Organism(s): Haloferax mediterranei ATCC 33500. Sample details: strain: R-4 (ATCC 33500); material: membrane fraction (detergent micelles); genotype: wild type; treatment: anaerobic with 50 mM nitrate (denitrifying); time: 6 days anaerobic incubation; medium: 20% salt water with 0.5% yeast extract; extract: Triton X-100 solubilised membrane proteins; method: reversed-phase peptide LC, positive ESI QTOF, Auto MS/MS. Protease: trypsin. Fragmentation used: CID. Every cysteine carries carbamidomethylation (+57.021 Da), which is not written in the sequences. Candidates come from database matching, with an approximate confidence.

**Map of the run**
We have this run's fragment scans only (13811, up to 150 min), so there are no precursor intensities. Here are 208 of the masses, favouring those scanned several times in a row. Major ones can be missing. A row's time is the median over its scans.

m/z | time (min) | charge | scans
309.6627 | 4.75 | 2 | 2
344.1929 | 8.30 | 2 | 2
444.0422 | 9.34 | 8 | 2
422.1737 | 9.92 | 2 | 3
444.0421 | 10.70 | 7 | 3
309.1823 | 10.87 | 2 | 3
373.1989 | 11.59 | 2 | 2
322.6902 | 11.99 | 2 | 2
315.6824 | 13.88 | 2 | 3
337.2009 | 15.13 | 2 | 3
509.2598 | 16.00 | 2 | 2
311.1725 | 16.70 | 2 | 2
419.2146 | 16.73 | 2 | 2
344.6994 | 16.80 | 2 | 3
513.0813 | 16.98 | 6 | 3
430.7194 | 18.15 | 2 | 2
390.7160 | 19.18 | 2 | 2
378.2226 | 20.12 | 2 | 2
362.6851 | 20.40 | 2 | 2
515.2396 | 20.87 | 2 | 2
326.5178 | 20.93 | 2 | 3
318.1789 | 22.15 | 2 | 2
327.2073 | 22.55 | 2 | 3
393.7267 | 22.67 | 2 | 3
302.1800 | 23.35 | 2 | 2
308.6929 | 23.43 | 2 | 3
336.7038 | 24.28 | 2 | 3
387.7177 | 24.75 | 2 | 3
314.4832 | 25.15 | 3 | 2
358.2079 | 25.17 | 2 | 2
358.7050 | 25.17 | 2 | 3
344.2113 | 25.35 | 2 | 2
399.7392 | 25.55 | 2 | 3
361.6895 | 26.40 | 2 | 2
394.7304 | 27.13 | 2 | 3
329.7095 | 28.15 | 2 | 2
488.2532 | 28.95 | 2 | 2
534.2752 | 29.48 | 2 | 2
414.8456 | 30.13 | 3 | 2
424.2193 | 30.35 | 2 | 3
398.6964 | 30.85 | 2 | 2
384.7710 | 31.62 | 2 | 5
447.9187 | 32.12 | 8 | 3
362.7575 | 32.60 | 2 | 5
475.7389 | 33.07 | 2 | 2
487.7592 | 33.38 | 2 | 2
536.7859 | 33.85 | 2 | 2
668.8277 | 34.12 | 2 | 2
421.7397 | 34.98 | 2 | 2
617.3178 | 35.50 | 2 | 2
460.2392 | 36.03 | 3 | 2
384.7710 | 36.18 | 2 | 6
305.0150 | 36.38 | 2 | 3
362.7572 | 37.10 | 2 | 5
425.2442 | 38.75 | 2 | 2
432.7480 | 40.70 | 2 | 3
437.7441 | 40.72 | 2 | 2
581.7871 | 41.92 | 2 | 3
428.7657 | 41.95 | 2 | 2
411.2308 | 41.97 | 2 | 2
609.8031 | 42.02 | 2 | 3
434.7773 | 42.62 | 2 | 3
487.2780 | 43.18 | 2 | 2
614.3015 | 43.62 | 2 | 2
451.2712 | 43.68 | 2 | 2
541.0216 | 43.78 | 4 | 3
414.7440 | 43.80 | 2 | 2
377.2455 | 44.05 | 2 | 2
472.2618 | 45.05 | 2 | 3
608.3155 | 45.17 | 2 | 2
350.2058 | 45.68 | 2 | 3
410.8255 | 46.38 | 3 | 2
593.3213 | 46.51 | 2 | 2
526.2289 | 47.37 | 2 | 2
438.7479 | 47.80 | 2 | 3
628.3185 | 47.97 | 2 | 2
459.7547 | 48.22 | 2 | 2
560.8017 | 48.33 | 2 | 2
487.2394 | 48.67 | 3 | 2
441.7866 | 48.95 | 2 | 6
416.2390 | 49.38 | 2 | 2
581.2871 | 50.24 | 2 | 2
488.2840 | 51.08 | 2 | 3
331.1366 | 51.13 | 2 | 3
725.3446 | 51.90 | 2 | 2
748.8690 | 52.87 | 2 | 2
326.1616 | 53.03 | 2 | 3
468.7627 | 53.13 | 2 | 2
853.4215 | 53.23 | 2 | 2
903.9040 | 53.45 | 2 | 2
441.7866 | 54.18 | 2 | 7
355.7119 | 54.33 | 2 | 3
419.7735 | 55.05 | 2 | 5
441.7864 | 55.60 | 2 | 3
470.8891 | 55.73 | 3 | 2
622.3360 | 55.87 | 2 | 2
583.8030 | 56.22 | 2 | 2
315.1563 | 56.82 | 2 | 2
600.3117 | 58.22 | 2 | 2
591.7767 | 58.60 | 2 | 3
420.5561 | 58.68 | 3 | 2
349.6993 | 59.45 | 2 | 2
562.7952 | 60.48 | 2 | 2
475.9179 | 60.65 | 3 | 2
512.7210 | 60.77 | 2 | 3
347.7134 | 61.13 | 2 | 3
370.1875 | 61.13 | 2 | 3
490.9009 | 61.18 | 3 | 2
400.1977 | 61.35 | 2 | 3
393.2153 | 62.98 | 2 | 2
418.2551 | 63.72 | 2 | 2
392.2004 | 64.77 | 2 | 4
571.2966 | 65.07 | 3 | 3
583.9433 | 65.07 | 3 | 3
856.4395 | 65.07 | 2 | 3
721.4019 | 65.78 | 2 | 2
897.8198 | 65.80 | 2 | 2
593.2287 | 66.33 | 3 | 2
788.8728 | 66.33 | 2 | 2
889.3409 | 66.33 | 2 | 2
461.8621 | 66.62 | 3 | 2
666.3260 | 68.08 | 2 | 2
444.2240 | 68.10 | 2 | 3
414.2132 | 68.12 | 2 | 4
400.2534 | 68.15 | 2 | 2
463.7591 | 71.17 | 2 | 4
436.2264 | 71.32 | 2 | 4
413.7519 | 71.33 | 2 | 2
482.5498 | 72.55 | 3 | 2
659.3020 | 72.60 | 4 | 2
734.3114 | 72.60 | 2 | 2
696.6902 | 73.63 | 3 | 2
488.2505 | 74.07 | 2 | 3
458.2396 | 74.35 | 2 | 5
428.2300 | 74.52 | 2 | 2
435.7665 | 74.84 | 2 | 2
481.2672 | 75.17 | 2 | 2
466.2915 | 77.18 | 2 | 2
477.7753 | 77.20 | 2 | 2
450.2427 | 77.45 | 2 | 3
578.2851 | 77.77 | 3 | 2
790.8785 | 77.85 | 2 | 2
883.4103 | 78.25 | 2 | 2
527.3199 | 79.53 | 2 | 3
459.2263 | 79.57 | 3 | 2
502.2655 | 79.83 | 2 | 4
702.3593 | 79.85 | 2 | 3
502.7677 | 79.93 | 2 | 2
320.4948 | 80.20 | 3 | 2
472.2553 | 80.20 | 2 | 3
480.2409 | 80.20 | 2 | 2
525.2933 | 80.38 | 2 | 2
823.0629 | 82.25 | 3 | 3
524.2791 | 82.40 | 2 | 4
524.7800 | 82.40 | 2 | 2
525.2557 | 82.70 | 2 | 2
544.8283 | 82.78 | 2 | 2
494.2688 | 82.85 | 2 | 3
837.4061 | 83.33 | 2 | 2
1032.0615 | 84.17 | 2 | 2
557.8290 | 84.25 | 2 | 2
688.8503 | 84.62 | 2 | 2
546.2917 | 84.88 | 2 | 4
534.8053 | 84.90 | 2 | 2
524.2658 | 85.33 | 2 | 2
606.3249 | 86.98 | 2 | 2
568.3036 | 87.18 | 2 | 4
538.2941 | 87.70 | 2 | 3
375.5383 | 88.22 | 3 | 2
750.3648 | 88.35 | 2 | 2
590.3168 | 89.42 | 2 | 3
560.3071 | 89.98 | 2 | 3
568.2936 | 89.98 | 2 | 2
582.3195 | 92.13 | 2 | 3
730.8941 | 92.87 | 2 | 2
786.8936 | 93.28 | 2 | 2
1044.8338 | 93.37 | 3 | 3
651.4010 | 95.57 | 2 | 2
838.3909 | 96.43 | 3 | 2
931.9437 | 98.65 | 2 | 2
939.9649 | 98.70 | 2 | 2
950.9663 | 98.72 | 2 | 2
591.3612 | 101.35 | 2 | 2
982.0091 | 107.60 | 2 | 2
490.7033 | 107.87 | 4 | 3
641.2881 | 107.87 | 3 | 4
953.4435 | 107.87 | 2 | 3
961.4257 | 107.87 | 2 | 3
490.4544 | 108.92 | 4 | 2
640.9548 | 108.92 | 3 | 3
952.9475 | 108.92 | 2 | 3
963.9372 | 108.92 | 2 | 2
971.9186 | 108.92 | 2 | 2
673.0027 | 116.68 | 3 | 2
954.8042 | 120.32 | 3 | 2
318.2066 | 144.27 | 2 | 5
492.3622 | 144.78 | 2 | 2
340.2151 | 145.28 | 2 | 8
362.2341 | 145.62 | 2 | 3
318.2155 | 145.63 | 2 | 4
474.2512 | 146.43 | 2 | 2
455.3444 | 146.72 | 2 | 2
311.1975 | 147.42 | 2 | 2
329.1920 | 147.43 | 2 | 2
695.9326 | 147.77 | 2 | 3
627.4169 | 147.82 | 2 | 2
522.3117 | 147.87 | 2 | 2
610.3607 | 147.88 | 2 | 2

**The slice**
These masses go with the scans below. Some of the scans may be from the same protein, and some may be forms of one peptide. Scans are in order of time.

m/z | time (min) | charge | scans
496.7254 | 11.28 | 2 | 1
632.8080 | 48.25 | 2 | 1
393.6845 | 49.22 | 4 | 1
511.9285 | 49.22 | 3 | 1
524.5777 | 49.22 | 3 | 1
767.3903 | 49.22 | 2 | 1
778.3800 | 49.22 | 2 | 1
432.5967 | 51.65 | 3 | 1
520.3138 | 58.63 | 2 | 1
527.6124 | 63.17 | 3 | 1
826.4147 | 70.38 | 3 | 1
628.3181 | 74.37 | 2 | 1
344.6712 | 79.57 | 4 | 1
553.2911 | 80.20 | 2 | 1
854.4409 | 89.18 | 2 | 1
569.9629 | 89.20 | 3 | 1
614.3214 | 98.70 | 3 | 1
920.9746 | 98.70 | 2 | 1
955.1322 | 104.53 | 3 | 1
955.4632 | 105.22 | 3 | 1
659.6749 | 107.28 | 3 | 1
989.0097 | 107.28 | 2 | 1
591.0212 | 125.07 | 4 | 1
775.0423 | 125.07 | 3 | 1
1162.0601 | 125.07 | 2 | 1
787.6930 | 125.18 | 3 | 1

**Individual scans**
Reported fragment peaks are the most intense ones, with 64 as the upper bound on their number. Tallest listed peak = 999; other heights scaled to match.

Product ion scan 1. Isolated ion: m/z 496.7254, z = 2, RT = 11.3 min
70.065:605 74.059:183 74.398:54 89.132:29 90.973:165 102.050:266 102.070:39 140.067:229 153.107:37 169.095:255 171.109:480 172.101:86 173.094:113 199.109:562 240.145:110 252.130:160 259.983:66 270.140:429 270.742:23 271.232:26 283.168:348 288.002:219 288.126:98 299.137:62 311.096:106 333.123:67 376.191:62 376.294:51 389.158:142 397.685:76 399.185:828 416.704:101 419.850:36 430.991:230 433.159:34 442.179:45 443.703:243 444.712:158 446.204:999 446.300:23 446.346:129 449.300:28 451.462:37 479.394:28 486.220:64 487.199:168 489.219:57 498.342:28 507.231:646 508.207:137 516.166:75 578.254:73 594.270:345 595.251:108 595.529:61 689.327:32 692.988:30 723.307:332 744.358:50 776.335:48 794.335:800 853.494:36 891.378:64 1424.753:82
What each peak is:
- 70.07: immonium P
- 74.06: a1
- 169.10: int(PA)
- 199.11: b2
- 252.13: b3-H2O
- 270.14: b3
- 333.12: int(MGSG)
- 376.19: y4
- 389.16: y8-NH3(2+)
- 399.19: b4
- 446.20: y9(2+)
- 486.22: b5
- 489.22: y5-H2O
- 507.23: y5
- 594.27: y6
- 723.31: y7
- 776.34: y8-H2O
- 794.34: y8
Proposed peptide: TPAESMGSGR (prob. 99%)
From: Large ribosomal subunit protein uL4 (rpl4LP, I3R7Q8)

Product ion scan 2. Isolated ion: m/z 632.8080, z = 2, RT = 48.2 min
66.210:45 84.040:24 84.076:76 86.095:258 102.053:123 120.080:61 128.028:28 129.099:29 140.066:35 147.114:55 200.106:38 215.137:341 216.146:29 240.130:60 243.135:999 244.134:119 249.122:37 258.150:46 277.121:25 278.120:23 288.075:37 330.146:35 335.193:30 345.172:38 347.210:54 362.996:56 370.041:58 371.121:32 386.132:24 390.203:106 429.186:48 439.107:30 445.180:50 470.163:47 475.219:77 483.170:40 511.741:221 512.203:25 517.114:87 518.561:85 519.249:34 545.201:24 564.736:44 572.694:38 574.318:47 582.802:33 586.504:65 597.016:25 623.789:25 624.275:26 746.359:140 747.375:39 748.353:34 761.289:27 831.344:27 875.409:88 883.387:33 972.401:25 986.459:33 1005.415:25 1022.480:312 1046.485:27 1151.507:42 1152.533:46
What each peak is:
- 86.10: immonium L/I
- 102.05: immonium E
- 120.08: immonium F
- 147.11: y1
- 215.14: a2
- 243.14: b2
- 345.17: y6(2+)
- 390.20: b3
- 511.74: y9(2+)
- 519.25: b4
- 574.32: y5
- 623.79: precursor-H2O(2+)
- 746.36: y7
- 875.41: y8
- 1022.48: y9
- 1151.51: y10
Proposed peptide: IEFEGDDLAQK (prob. 99%)
From: Nickel import system ATP-binding protein NikD (oppD2, I3R0P3)

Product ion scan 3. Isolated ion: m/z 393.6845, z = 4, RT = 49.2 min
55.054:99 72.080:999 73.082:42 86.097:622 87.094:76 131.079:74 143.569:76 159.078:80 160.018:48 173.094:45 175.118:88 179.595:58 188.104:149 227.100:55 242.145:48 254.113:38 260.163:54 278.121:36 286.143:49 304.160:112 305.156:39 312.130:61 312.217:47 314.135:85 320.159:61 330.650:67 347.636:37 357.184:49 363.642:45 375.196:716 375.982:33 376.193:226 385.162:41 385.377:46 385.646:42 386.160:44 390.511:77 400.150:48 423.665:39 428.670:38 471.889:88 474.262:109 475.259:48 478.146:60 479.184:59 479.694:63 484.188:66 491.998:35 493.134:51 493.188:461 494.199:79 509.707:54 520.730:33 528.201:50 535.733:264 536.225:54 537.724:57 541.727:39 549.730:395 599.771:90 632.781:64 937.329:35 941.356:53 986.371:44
What each peak is:
- 72.08: immonium V
- 86.10: immonium L/I
- 131.08: a2
- 159.08: b2
- 175.12: y1
- 188.10: y3(2+)
- 304.16: y2
- 357.18: y3-H2O
- 375.20: y3
- 474.26: y4
Proposed peptide: SALAATTDSELVAER, carrying a calcium ion in place of two protons (+37.947 Da) at an undetermined site (prob. 40%)
From: Large ribosomal subunit protein uL4 (rpl4LP, I3R7Q8), if the peptide is right

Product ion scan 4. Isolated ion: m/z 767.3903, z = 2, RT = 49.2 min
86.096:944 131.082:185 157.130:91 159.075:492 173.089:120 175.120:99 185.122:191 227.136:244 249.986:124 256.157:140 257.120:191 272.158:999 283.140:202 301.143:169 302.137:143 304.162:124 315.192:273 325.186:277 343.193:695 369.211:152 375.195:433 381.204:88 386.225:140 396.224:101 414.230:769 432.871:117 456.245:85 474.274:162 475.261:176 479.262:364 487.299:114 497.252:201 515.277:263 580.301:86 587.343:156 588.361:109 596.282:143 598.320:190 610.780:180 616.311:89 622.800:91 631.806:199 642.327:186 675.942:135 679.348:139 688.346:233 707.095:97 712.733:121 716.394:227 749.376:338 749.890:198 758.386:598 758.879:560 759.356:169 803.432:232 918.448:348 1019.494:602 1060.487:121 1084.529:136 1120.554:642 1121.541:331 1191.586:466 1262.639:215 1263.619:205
What each peak is:
- 86.10: immonium L/I
- 131.08: a2
- 159.08: b2
- 175.12: y1
- 272.16: b3
- 304.16: y2
- 325.19: b4-H2O
- 343.19: b4
- 375.20: y3
- 396.22: b5-H2O
- 414.23: b5
- 456.25: y4-H2O
- 474.27: y4
- 515.28: b6
- 587.34: y5
- 596.28: y11(2+)
- 598.32: b7-H2O
- 622.80: y12-H2O(2+)
- 631.81: y12(2+)
- 679.35: y13-H2O(2+)
- 688.35: y13(2+)
- 716.39: y6
- 758.39: precursor-H2O(2+)
- 758.88: precursor-NH3(2+)
- 803.43: y7
- 918.45: y8
- 1019.49: y9
- 1120.55: y10
- 1191.59: y11
- 1262.64: y12
Proposed peptide: SALAATTDSELVAER (prob. 99%)
From: Large ribosomal subunit protein uL4 (rpl4LP, I3R7Q8)

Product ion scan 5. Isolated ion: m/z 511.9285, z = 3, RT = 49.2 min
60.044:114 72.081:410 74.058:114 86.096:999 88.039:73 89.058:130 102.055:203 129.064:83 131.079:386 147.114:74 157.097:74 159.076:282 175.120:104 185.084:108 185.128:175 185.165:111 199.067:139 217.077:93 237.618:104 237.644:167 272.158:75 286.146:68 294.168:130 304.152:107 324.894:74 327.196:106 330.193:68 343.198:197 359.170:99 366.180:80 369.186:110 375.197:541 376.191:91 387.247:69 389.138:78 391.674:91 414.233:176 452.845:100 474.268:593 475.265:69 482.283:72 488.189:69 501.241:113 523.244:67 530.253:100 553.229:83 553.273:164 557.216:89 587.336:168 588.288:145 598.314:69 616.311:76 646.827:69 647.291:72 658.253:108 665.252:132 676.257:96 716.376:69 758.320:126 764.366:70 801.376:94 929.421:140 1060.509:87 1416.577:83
The same neutral mass as scan 4, in a different charge state and at about the same time. The peaks in common include scan 4's b2, b3, b4, b5, y1, y3 and y4.
What each peak is:
- 60.04: a1
- 72.08: immonium V
- 86.10: immonium L/I
- 88.04: immonium D
- 102.06: immonium E
- 131.08: a2
- 159.08: b2
- 175.12: y1
- 185.13: int(AL)
- 272.16: b3
- 286.15: y2-H2O
- 343.20: b4
- 375.20: y3
- 414.23: b5
- 474.27: y4
- 501.24: y9-H2O(2+)
- 598.31: b7-H2O
- 929.42: b10-H2O
- 1060.51: b11
Proposed peptide: SALAATTDSELVAER (prob. 99%)
From: Large ribosomal subunit protein uL4 (rpl4LP, I3R7Q8)

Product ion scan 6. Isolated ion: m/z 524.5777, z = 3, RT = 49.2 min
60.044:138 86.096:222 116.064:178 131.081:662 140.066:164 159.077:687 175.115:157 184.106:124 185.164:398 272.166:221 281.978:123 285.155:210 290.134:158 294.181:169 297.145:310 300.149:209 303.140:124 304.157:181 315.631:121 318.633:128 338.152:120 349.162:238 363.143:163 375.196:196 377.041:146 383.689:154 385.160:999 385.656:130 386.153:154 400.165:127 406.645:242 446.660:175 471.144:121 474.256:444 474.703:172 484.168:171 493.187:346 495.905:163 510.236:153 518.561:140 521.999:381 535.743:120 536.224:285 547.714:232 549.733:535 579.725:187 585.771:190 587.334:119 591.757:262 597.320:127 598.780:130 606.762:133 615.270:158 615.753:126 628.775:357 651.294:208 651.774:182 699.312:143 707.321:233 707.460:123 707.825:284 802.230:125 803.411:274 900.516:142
Relative to scan 4, this peptide measures about 37.95 Da heavier. Recurring here: that scan's b2, b3, y2 and y3. Shifted by that mass, divided by the ion's charge: scan 4's y11(2+) to 615.27, y13(2+) to 707.32.
What each peak is:
- 60.04: a1
- 86.10: immonium L/I
- 131.08: a2
- 159.08: b2
- 272.17: b3
- 294.18: y5(2+)
- 304.16: y2
- 375.20: y3
- 606.76: y11-NH3(2+)
- 615.27: y11(2+)
- 707.32: y13(2+)
- 707.83: y13(2+) isotope
- 803.41: y7
Proposed peptide: SALAATTDSELVAER plus a calcium ion in place of two protons (+37.947 Da), site not determined (prob. 90%)
From: Large ribosomal subunit protein uL4 (rpl4LP, I3R7Q8)

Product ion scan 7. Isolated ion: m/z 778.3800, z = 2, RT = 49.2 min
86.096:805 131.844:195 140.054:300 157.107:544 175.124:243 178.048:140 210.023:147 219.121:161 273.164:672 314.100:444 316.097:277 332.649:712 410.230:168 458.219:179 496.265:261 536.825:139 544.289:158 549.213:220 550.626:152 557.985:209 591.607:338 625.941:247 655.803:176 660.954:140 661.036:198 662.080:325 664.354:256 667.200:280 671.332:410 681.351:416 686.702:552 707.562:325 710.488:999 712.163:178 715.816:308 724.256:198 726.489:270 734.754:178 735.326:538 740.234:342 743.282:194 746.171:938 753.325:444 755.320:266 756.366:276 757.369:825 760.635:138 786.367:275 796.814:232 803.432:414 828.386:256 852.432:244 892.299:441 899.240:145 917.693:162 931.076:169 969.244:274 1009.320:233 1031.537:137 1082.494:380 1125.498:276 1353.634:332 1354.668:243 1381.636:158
What each peak is: no assignments
Proposed peptide: no confident match

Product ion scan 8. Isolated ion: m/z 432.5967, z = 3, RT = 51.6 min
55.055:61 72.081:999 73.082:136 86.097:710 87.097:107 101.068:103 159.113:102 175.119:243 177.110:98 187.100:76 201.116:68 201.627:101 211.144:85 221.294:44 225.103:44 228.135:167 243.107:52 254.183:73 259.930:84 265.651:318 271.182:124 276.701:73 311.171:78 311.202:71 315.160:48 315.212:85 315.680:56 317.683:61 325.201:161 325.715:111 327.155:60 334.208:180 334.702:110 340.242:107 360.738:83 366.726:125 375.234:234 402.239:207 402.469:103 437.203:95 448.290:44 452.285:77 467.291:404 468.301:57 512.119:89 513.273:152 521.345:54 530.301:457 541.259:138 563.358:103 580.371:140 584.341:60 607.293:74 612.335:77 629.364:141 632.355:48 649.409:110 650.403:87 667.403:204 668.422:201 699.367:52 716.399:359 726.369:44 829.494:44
What each peak is:
- 72.08: immonium V
- 86.10: immonium L/I
- 101.07: a2
- 175.12: y1
- 201.63: y3(2+)
- 243.11: int(QN)
- 265.65: y4(2+)
- 325.20: b7-H2O(2+)
- 334.21: b7(2+)
- 375.23: b8-NH3(2+)
- 402.24: y3
- 467.29: b5
- 513.27: y4-NH3
- 530.30: y4
- 563.36: b6-NH3
- 580.37: b6
- 612.34: y5-NH3
- 629.36: y5
- 649.41: b7-H2O
- 667.40: b7
- 699.37: y6-NH3
- 716.40: y6
- 829.49: y7
Proposed peptide: GAKPILSVQNLR (prob. 99%)
From: Nickel import system ATP-binding protein NikD (oppD2, I3R0P3)

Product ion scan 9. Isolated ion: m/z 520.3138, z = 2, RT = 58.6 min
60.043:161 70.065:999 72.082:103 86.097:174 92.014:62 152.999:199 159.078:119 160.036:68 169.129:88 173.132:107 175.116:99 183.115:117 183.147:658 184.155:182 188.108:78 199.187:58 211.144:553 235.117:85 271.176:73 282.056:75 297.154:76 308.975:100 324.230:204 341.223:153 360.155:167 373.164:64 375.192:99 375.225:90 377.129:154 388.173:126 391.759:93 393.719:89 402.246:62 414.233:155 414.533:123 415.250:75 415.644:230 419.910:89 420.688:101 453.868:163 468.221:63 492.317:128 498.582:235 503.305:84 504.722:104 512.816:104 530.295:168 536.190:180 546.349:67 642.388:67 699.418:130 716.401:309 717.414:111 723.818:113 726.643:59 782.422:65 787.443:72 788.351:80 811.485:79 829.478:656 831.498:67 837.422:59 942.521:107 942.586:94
Against scan 8, the neutral mass is about 256.16 Da lighter. Shared peaks include that scan's y1, y3, y4, y6 and y7.
What each peak is:
- 70.07: immonium P
- 72.08: immonium V
- 86.10: immonium L/I
- 175.12: y1
- 183.15: a2
- 211.14: b2
- 271.18: y2-NH3
- 324.23: b3
- 402.25: y3
- 415.25: y7(2+)
- 492.32: b5-H2O
- 530.30: y4
- 716.40: y6
- 811.49: y7-H2O
- 829.48: y7
- 942.59: y8
Proposed peptide: PILSVQNLR (prob. 99%)
From: Nickel import system ATP-binding protein NikD (oppD2, I3R0P3)

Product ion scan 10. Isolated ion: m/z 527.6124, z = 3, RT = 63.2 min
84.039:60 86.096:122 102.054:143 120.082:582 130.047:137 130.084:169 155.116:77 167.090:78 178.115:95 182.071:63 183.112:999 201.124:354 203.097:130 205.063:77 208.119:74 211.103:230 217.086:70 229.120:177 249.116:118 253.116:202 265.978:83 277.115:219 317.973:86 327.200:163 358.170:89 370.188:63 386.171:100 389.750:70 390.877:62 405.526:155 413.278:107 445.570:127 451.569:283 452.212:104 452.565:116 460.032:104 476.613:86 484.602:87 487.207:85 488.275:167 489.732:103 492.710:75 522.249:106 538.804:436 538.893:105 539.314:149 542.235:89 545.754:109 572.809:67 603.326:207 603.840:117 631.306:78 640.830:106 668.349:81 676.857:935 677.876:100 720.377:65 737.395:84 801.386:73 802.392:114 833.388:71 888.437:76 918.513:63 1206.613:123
What each peak is:
- 86.10: immonium L/I
- 102.05: a1
- 120.08: immonium F
- 130.08: y1-NH3
- 201.12: a2
- 211.10: b2-H2O
- 229.12: b2
- 358.17: b3-H2O
- 487.21: b4-H2O
- 488.28: y8(2+)
- 489.73: b8-H2O(2+)
- 538.80: y9(2+)
- 603.33: y10(2+)
- 668.35: y11-NH3(2+)
- 676.86: y11(2+)
Proposed peptide: EVFETAYRPDLIK (prob. 75%)
From: Large ribosomal subunit protein uL4 (rpl4LP, I3R7Q8), if the peptide is right

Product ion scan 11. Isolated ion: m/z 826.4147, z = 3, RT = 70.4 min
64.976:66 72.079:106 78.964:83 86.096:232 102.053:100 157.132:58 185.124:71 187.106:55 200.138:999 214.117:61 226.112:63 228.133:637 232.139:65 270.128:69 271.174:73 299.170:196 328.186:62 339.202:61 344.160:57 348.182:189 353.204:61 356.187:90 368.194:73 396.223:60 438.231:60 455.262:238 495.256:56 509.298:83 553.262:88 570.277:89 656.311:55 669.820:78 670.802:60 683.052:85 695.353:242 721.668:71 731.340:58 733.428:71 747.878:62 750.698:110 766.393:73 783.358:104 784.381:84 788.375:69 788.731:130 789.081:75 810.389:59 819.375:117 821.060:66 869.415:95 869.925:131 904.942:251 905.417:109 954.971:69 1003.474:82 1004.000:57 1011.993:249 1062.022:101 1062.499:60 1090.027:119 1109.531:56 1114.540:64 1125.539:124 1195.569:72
What each peak is:
- 72.08: immonium V
- 86.10: immonium L/I
- 102.05: immonium E
- 187.11: int(VS)
- 200.14: a2
- 214.12: int(NV)
- 228.13: b2
- 232.14: y2
- 271.17: a3
- 299.17: b3
- 339.20: int(LAPG)
- 348.18: y7(2+)
- 356.19: b4
- 438.23: b5-NH3
- 455.26: b5
- 553.26: b6-NH3
- 570.28: b6
- 695.35: y7
- 747.88: y15(2+)
- 766.39: y8
- 810.39: y17-NH3(2+)
- 869.42: y18(2+)
- 869.93: y18(2+) isotope
- 904.94: y19(2+)
- 1003.47: y21-NH3(2+)
- 1011.99: y21(2+)
- 1090.03: y23(2+)
- 1114.54: b24-H2O(2+)
- 1125.54: y24(2+)
Proposed peptide: NLAGVDVATAANVSAEDLAPGTHAGR (prob. 90%)
From: Large ribosomal subunit protein uL4 (rpl4LP, I3R7Q8)

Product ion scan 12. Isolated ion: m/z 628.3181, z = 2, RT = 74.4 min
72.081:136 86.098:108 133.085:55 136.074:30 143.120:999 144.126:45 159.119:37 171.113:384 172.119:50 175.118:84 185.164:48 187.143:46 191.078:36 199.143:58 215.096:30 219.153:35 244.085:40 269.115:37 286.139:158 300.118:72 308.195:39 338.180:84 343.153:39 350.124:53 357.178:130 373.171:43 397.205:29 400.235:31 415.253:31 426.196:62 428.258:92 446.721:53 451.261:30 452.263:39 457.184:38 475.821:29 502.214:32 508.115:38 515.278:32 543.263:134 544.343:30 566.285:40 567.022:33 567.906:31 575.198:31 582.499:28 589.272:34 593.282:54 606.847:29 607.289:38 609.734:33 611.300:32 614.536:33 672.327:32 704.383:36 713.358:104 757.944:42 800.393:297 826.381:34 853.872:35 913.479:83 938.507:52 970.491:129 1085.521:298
What each peak is:
- 72.08: immonium V
- 86.10: immonium L/I
- 136.07: immonium Y
- 143.12: a2
- 171.11: b2
- 175.12: y1
- 286.14: b3
- 338.18: y2
- 343.15: b4
- 357.18: y5(2+)
- 373.17: int(DGLS)
- 451.26: y3
- 543.26: y9(2+)
- 566.29: y4
- 672.33: b7-H2O
- 713.36: y5
- 800.39: y6
- 913.48: y7
- 970.49: y8
- 1085.52: y9
Proposed peptide: AVDGLSFDIYR (prob. 99%)
From: Nickel import system ATP-binding protein NikD (oppD2, I3R0P3)

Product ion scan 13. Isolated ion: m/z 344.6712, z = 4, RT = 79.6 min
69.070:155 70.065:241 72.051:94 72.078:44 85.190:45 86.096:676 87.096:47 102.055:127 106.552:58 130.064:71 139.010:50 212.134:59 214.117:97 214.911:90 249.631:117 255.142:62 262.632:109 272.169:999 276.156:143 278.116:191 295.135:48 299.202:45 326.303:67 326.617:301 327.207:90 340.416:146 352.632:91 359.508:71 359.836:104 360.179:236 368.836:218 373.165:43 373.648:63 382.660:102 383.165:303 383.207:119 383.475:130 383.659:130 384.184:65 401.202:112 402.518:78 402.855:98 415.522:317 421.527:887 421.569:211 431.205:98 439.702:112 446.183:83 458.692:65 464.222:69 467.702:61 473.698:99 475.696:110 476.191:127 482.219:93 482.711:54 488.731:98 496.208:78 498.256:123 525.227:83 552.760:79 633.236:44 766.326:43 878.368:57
What each peak is: no assignments
Proposed peptide: no peptide assigned

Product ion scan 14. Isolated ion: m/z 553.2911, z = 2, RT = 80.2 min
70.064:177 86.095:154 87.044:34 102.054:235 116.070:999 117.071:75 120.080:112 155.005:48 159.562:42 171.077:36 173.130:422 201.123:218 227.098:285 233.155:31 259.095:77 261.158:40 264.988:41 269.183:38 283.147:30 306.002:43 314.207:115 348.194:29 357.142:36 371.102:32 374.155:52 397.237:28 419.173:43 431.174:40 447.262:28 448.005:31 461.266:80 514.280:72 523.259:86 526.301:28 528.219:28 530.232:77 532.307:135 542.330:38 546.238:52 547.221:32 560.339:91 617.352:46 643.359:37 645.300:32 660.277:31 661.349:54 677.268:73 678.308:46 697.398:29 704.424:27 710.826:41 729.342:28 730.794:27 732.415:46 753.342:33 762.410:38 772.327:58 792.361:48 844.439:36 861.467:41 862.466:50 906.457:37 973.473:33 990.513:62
What each peak is:
- 70.06: immonium P
- 86.10: immonium L/I
- 102.05: immonium E
- 116.07: y1
- 120.08: immonium F
- 173.13: a2
- 201.12: b2
- 261.16: int(LF)
- 314.21: b3
- 374.16: y3
- 431.17: int(TAEE)
- 542.33: b5-H2O
- 546.24: y5
- 560.34: b5
- 645.30: y6
- 732.42: b7
- 861.47: b8
- 990.51: b9
Proposed peptide: SILFVTAEEP (prob. 99%)
From: Large ribosomal subunit protein uL4 (rpl4LP, I3R7Q8)

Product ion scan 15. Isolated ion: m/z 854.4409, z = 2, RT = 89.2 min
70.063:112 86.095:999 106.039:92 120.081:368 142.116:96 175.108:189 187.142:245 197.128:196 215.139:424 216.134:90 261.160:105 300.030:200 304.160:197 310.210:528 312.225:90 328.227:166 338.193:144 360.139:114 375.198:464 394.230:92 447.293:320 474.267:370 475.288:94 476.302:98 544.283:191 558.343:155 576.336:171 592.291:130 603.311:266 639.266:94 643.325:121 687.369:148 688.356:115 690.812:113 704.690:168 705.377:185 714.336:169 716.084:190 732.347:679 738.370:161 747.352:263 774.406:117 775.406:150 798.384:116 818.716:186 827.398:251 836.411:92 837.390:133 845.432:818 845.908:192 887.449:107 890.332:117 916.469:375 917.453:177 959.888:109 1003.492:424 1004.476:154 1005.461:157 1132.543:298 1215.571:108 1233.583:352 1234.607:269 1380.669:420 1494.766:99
What each peak is:
- 86.10: immonium L/I
- 120.08: immonium F
- 187.14: a2
- 197.13: b2-H2O
- 215.14: b2
- 261.16: int(LF)
- 304.16: y2
- 310.21: b3-H2O
- 328.23: b3
- 375.20: y3
- 447.29: a4
- 474.27: y4
- 475.29: b4
- 576.34: b5
- 603.31: y5
- 687.37: b6-H2O
- 705.38: b6
- 714.34: y6-H2O
- 732.35: y6
- 738.37: y13-H2O(2+)
- 774.41: b7-H2O
- 845.43: y7
- 916.47: y8
- 1003.49: y9
- 1132.54: y10
- 1215.57: y11-H2O
- 1233.58: y11
- 1234.61: b11
- 1380.67: y12
Proposed peptide: LTLFTESAIEEVAER (prob. 99%)
From: Large ribosomal subunit protein uL4 (rpl4LP, I3R7Q8)

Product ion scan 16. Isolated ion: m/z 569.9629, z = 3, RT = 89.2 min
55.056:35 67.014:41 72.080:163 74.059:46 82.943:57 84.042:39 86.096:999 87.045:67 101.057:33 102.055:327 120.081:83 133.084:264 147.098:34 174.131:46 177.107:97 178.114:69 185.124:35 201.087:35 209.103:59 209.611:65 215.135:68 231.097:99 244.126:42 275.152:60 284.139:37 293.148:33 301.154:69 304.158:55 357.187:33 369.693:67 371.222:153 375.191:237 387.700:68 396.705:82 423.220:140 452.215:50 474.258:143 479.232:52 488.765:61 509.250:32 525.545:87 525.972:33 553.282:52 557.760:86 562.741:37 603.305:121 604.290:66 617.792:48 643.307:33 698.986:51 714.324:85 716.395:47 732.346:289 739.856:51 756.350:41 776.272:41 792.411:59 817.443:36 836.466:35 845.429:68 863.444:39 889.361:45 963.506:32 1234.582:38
Same neutral mass as scan 15, at another charge and at about the same time. Shared peaks include scan 15's b2, y2, y3, y4, y5, y6 and y7.
What each peak is:
- 72.08: immonium V
- 74.06: immonium T
- 86.10: immonium L/I
- 102.06: immonium E
- 120.08: immonium F
- 201.09: int(AE)
- 215.14: b2
- 231.10: int(TE)
- 293.15: y5-H2O(2+)
- 304.16: y2
- 357.19: y3-H2O
- 375.19: y3
- 423.22: y7(2+)
- 474.26: y4
- 557.76: y10-H2O(2+)
- 603.31: y5
- 714.32: y6-H2O
- 732.35: y6
- 792.41: b7
- 845.43: y7
- 863.44: b8
Proposed peptide: LTLFTESAIEEVAER (prob. 99%)
From: Large ribosomal subunit protein uL4 (rpl4LP, I3R7Q8)

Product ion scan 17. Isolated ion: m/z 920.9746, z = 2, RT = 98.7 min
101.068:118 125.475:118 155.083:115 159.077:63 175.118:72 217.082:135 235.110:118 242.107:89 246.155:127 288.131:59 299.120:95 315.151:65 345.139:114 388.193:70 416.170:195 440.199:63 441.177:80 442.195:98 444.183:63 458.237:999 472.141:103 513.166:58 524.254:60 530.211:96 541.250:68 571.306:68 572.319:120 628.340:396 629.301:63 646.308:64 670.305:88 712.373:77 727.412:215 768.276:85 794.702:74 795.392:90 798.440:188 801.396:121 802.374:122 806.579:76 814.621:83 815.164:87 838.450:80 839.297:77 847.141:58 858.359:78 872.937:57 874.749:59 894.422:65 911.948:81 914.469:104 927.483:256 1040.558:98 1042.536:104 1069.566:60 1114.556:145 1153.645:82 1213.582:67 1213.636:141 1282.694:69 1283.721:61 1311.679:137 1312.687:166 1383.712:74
What each peak is:
- 155.08: b2-H2O
- 175.12: y1
- 217.08: int(SE)
- 246.16: y2
- 442.20: b5-H2O
- 458.24: y4
- 628.34: y6
- 670.31: b7-H2O
- 727.41: y7
- 798.44: y8
- 801.40: b8
- 914.47: b9
- 927.48: y9
- 1040.56: y10
- 1114.56: b11
- 1153.65: y11
- 1213.64: b12
- 1282.69: y12
- 1383.71: b14
Proposed peptide: ATSEAVELLEAVGIPDAR (prob. 90%)
From: Nickel import system ATP-binding protein NikD (oppD2, I3R0P3)

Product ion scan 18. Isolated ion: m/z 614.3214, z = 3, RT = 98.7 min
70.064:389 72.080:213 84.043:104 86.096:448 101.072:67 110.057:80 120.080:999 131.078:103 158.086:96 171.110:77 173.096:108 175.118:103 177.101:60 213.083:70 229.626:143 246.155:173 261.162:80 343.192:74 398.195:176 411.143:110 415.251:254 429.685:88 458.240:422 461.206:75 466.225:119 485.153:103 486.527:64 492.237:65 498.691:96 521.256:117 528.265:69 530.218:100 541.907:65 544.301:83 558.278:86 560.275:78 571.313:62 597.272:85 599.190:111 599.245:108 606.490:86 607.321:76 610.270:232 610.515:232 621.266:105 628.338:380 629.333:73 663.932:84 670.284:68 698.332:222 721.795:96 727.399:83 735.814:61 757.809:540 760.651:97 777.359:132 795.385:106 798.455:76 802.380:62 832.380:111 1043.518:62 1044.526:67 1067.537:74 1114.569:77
The same neutral mass as scan 17, at another charge and at about the same time. Recurring here: scan 17's b11, y1, y2, y4, y6, y7 and y8.
What each peak is:
- 70.06: immonium P
- 72.08: immonium V
- 84.04: immonium E-H2O
- 86.10: immonium L/I
- 175.12: y1
- 246.16: y2
- 458.24: y4
- 571.31: y5
- 628.34: y6
- 727.40: y7
- 798.46: y8
- 1043.52: b10
- 1044.53: b10 isotope
- 1114.57: b11
Proposed peptide: ATSEAVELLEAVGIPDAR (prob. 90%)
From: Nickel import system ATP-binding protein NikD (oppD2, I3R0P3)

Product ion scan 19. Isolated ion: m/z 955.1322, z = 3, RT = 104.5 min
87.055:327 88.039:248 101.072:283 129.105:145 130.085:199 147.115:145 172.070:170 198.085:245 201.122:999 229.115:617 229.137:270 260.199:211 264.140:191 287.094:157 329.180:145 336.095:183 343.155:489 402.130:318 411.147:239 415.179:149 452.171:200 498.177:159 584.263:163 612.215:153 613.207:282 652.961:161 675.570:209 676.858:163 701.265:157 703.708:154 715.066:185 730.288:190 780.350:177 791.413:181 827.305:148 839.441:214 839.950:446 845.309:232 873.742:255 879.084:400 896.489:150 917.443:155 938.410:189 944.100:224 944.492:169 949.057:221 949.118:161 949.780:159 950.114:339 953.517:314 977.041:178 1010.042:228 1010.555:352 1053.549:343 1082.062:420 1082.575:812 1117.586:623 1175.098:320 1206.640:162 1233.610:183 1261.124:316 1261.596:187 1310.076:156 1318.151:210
What each peak is:
- 87.06: immonium N
- 88.04: a1
- 130.09: y1-NH3
- 147.12: y1
- 172.07: int(NG)
- 201.12: a2
- 229.12: b2
- 260.20: y2
- 329.18: int(AGSI)
- 343.16: b3
- 498.18: b5-NH3
- 612.22: b6-H2O
- 613.21: b6-NH3
- 676.86: y11(2+)
- 701.27: b7
- 827.31: b9-H2O
- 839.44: y14(2+)
- 944.49: y16-H2O(2+)
- 949.12: precursor-H2O(3+)
- 953.52: y16(2+)
- 1010.04: y17(2+)
- 1053.55: y18(2+)
- 1082.06: y19(2+)
- 1117.59: y20(2+)
- 1175.10: y21(2+)
- 1261.12: y23(2+)
- 1318.15: y24(2+)
Proposed peptide: DLNGDDAGSIDLPEVFETAYRPDLIK (prob. 90%)
From: Large ribosomal subunit protein uL4 (rpl4LP, I3R7Q8)

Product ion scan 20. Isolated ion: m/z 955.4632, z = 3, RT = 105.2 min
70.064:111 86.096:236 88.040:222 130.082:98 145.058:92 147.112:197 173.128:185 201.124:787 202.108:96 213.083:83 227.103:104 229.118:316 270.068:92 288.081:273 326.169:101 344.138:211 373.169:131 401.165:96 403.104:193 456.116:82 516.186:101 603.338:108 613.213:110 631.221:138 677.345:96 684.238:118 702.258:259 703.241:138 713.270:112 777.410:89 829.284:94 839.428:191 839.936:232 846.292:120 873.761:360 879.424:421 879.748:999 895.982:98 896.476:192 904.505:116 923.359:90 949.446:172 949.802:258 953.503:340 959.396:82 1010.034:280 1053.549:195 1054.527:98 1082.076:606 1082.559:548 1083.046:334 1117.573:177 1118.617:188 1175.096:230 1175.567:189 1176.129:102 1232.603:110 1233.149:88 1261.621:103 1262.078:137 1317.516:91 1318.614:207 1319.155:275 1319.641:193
Against scan 19, the neutral mass is about 0.99 Da heavier. Shared peaks include that scan's b2, y1, y16(2+), y17(2+), y18(2+), y19(2+), y20(2+) and y21(2+). Shifted by that mass: scan 19's b7 to 702.26.
What each peak is:
- 70.06: immonium P
- 86.10: immonium L/I
- 88.04: a1
- 147.11: y1
- 201.12: a2
- 227.10: int(PE)
- 229.12: b2
- 288.08: int(N[Deamidated]GD)
- 326.17: int(DLP)
- 373.17: a4
- 401.17: b4
- 516.19: b5
- 603.34: y10(2+)
- 613.21: b6-H2O
- 631.22: b6
- 684.24: b7-H2O
- 702.26: b7
- 829.28: b9-NH3
- 879.42: y24(3+)
- 895.98: y15(2+)
- 896.48: y15(2+) isotope
- 949.45: precursor-H2O(3+)
- 949.80: precursor-NH3(3+)
- 953.50: y16(2+)
- 959.40: b10
- 1010.03: y17(2+)
- 1053.55: y18(2+)
- 1082.08: y19(2+)
- 1117.57: y20(2+)
- 1175.10: y21(2+)
- 1232.60: y22(2+)
- 1318.61: y24(2+)
Proposed peptide: DLN[Deamidated]GDDAGSIDLPEVFETAYRPDLIK (prob. 85%)
From: Large ribosomal subunit protein uL4 (rpl4LP, I3R7Q8)

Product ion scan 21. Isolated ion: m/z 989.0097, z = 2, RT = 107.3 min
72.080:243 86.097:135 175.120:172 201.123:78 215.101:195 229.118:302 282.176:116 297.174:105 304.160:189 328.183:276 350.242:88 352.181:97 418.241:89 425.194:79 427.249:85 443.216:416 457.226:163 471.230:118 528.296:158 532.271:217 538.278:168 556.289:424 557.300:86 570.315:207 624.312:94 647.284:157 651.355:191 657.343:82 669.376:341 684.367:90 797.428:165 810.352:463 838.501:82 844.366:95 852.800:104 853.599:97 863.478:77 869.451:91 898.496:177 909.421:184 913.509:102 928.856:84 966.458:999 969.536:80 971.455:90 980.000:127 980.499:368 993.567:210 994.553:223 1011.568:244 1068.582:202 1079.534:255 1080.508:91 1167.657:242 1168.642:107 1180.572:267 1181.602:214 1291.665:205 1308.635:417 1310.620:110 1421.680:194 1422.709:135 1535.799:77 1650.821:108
What each peak is:
- 72.08: immonium V
- 86.10: immonium L/I
- 175.12: y1
- 201.12: a2
- 215.10: int(VD)
- 229.12: b2
- 304.16: y2
- 328.18: b3
- 443.22: b4
- 532.27: y4
- 538.28: b5-H2O
- 556.29: b5
- 669.38: b6
- 797.43: b7
- 810.35: y6
- 898.50: b8
- 909.42: y7
- 966.46: y8
- 980.00: precursor-H2O(2+)
- 980.50: precursor-NH3(2+)
- 993.57: b9-H2O
- 994.55: b9-NH3
- 1011.57: b9
- 1068.58: b10
- 1079.53: y9
- 1167.66: b11
- 1180.57: y10
- 1308.64: y11
Proposed peptide: EVVDLLQTLGVYDDIER (prob. 99%)
From: Large ribosomal subunit protein uL4 (rpl4LP, I3R7Q8)

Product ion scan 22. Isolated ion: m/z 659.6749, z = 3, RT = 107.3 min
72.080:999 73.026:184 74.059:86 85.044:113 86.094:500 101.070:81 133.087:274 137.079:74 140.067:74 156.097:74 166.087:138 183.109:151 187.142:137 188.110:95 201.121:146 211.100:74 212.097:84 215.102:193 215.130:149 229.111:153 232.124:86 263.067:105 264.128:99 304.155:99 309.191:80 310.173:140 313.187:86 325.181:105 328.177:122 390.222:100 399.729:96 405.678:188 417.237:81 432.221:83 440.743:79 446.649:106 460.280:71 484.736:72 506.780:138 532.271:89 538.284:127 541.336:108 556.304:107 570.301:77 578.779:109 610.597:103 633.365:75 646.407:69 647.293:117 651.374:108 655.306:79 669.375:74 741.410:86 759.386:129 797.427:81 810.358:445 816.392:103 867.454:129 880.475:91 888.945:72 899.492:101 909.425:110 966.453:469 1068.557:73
The same neutral mass as scan 21, at another charge and at about the same time. The peaks in common include scan 21's b6, b7, y2, y4, y6, y7 and y8.
What each peak is:
- 72.08: immonium V
- 74.06: immonium T
- 86.09: immonium L/I
- 101.07: immonium Q
- 201.12: a2
- 215.10: int(VD)
- 304.16: y2
- 310.17: b3-H2O
- 405.68: y6(2+)
- 417.24: y3
- 532.27: y4
- 538.28: b5-H2O
- 556.30: b5
- 647.29: y5
- 651.37: b6-H2O
- 669.38: b6
- 759.39: y13-NH3(2+)
- 797.43: b7
- 810.36: y6
- 880.48: b8-H2O
- 909.43: y7
- 966.45: y8
Proposed peptide: EVVDLLQTLGVYDDIER (prob. 99%)
From: Large ribosomal subunit protein uL4 (rpl4LP, I3R7Q8)

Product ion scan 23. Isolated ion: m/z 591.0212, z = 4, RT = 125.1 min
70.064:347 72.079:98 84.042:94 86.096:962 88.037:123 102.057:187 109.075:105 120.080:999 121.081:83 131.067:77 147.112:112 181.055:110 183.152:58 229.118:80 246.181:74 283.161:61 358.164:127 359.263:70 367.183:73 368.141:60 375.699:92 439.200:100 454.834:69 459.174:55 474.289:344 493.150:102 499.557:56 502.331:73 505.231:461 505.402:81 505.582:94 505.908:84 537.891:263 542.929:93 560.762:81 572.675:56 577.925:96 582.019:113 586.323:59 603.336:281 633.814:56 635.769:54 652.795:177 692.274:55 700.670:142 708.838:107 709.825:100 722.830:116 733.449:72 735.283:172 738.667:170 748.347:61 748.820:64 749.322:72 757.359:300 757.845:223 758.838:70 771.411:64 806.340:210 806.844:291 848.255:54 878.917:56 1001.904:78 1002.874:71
What each peak is:
- 70.06: immonium P
- 72.08: immonium V
- 86.10: immonium L/I
- 120.08: immonium F
- 147.11: y1
- 229.12: int(DL)
- 246.18: y2
- 359.26: y3
- 375.70: y6(2+)
- 459.17: int(DDDL)
- 474.29: y4
- 493.15: b4
- 505.23: int(FEDL)
- 603.34: y5
- 708.84: y12(2+)
- 735.28: b6
- 748.35: y13-H2O(2+)
- 757.36: y13(2+)
Proposed peptide: FDDDLELPLVVSDDFEDLVK plus a calcium ion in place of two protons (+37.947 Da), site not determined (prob. 90%)
From: Large ribosomal subunit protein uL4 (rpl4LP, I3R7Q8)

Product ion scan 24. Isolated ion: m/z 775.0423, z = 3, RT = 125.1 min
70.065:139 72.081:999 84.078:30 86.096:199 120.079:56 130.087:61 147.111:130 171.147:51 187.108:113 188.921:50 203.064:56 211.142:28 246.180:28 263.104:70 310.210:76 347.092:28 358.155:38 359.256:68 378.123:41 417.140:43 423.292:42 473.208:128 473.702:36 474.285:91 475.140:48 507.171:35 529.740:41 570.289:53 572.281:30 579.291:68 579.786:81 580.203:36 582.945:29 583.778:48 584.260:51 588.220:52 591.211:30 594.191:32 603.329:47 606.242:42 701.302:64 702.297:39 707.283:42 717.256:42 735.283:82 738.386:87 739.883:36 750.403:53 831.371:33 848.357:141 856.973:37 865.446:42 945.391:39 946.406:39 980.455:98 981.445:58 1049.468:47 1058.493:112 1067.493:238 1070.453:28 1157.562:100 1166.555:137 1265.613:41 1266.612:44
Compared with scan 23, the neutral mass is about 37.95 Da lighter. Shared peaks include that scan's b6, y1, y2, y4 and y5. Shifted by that mass, divided by the ion's charge: that scan's y13(2+) to 738.39.
What each peak is:
- 70.07: immonium P
- 72.08: immonium V
- 86.10: immonium L/I
- 120.08: immonium F
- 130.09: y1-NH3
- 147.11: y1
- 187.11: int(VS)
- 203.06: int(SD)
- 211.14: int(LP)
- 246.18: y2
- 263.10: b2
- 310.21: int(PLV)
- 378.12: b3
- 423.29: int(LPLV)
- 474.29: y4
- 475.14: b4-H2O
- 507.17: int(DDFE)
- 583.78: y10(2+)
- 588.22: b5-H2O
- 603.33: y5
- 606.24: b5
- 707.28: a6
- 735.28: b6
- 738.39: y13(2+)
- 750.40: y6
- 848.36: b7
- 865.45: y7
- 980.46: y8
- 1049.47: y9-H2O
- 1058.49: b9
- 1067.49: y9
- 1157.56: b10
- 1166.56: y10
- 1265.61: y11
- 1266.61: y11 isotope
Proposed peptide: FDDDLELPLVVSDDFEDLVK (prob. 99%)
From: Large ribosomal subunit protein uL4 (rpl4LP, I3R7Q8)

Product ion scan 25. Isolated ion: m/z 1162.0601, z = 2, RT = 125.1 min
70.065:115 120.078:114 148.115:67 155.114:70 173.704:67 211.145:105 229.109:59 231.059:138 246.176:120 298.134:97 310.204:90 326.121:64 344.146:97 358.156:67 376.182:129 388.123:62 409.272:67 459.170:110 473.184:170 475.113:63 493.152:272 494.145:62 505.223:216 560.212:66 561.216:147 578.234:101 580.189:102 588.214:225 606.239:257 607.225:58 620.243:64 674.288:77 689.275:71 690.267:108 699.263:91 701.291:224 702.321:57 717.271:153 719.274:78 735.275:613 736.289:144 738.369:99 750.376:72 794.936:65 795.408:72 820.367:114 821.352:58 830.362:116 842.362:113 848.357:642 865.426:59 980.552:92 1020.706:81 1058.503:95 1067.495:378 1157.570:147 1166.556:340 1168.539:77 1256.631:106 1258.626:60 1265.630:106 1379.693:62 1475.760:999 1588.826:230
Same neutral mass as scan 24, at another charge and at about the same time. Shared peaks include that scan's b6, b7, b9, b10, y7, y9, y10 and y11.
What each peak is:
- 70.07: immonium P
- 120.08: immonium F
- 211.15: int(LP)
- 231.06: int(DD)
- 344.15: int(DDL)
- 459.17: int(DDDL)
- 473.18: int(DDLE)
- 493.15: b4
- 606.24: b5
- 717.27: b6-H2O
- 735.28: b6
- 794.94: y14(2+)
- 820.37: a7
- 830.36: b7-H2O
- 848.36: b7
- 865.43: y7
- 1058.50: b9
- 1067.50: y9
- 1157.57: b10
- 1166.56: y10
- 1256.63: b11
- 1265.63: y11
- 1475.76: y13
- 1588.83: y14
Proposed peptide: FDDDLELPLVVSDDFEDLVK (prob. 90%)
From: Large ribosomal subunit protein uL4 (rpl4LP, I3R7Q8)

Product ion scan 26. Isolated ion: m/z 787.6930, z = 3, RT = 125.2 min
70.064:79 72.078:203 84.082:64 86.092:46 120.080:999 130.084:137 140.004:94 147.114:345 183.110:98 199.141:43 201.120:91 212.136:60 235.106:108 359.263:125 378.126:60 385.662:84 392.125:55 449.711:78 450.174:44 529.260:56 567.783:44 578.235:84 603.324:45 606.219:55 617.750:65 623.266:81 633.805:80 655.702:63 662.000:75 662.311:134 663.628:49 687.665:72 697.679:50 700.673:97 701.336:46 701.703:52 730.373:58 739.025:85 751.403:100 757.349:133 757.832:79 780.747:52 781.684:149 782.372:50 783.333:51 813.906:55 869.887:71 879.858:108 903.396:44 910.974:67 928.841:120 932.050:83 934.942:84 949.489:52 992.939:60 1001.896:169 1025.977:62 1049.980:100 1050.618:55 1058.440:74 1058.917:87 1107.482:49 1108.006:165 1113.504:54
What each peak is:
- 70.06: immonium P
- 72.08: immonium V
- 120.08: immonium F
- 130.08: y1-NH3
- 147.11: y1
- 199.14: int(VV)
- 235.11: a2
- 359.26: y3
- 378.13: b3
- 603.32: y5
- 757.35: y13(2+)
- 781.68: precursor-H2O(3+)
- 813.91: y14(2+)
- 869.89: y15-NH3(2+)
- 934.94: y16(2+)
- 1049.98: y18(2+)
- 1107.48: y19(2+)
Proposed peptide: FDDDLELPLVVSDDFEDLVK + a calcium ion in place of two protons (+37.947 Da) (site open) (prob. 40%)
From: Large ribosomal subunit protein uL4 (rpl4LP, I3R7Q8), if the peptide is right

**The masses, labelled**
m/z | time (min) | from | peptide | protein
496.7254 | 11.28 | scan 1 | TPAESMGSGR | rpl4LP
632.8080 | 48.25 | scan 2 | IEFEGDDLAQK | oppD2
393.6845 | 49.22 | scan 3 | SALAATTDSELVAER and a calcium ion in place of two protons (+37.947 Da), position not fixed by the fragments (only a guess) | rpl4LP, if the peptide is right
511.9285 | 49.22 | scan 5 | SALAATTDSELVAER | rpl4LP
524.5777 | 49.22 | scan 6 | SALAATTDSELVAER, carrying a calcium ion in place of two protons (+37.947 Da) at an undetermined site | rpl4LP
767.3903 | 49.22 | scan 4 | SALAATTDSELVAER | rpl4LP
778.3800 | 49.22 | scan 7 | unassigned | -
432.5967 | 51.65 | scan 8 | GAKPILSVQNLR | oppD2
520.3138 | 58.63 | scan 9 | PILSVQNLR | oppD2
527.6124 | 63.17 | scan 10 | EVFETAYRPDLIK (uncertain) | rpl4LP, if the peptide is right
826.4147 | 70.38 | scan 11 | NLAGVDVATAANVSAEDLAPGTHAGR | rpl4LP
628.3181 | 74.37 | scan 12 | AVDGLSFDIYR | oppD2
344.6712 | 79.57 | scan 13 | unassigned | -
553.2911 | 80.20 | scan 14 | SILFVTAEEP | rpl4LP
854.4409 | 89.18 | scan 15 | LTLFTESAIEEVAER | rpl4LP
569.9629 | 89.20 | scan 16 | LTLFTESAIEEVAER | rpl4LP
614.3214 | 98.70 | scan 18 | ATSEAVELLEAVGIPDAR | oppD2
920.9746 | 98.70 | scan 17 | ATSEAVELLEAVGIPDAR | oppD2
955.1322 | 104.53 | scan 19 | DLNGDDAGSIDLPEVFETAYRPDLIK | rpl4LP
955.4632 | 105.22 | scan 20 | DLN[Deamidated]GDDAGSIDLPEVFETAYRPDLIK | rpl4LP
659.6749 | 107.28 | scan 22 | EVVDLLQTLGVYDDIER | rpl4LP
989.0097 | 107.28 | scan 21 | EVVDLLQTLGVYDDIER | rpl4LP
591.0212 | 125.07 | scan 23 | FDDDLELPLVVSDDFEDLVK and a calcium ion in place of two protons (+37.947 Da), position not fixed by the fragments | rpl4LP
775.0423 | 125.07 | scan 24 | FDDDLELPLVVSDDFEDLVK | rpl4LP
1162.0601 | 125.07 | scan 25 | FDDDLELPLVVSDDFEDLVK | rpl4LP
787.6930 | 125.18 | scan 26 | FDDDLELPLVVSDDFEDLVK plus a calcium ion in place of two protons (+37.947 Da), site not determined (only a guess) | rpl4LP, if the peptide is right

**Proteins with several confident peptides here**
- Scans 1, 4, 5, 6, 11, 14, 15, 16, 19, 20, 21, 22, 23, 24 and 25: 8 peptides of Large ribosomal subunit protein uL4 (rpl4LP, I3R7Q8). These scans cover residues 7-32, 56-65, 113-127, 131-150, 153-169, 193-202 and 208-248 of its 248 residues. Scans 3, 10 and 26 may belong here too.
- Scans 2, 8, 9, 12, 17 and 18: 5 peptides of Nickel import system ATP-binding protein NikD (oppD2, I3R0P3). These scans cover residues 7-18, 30-40, 76-86 and 135-152 of its 350 residues.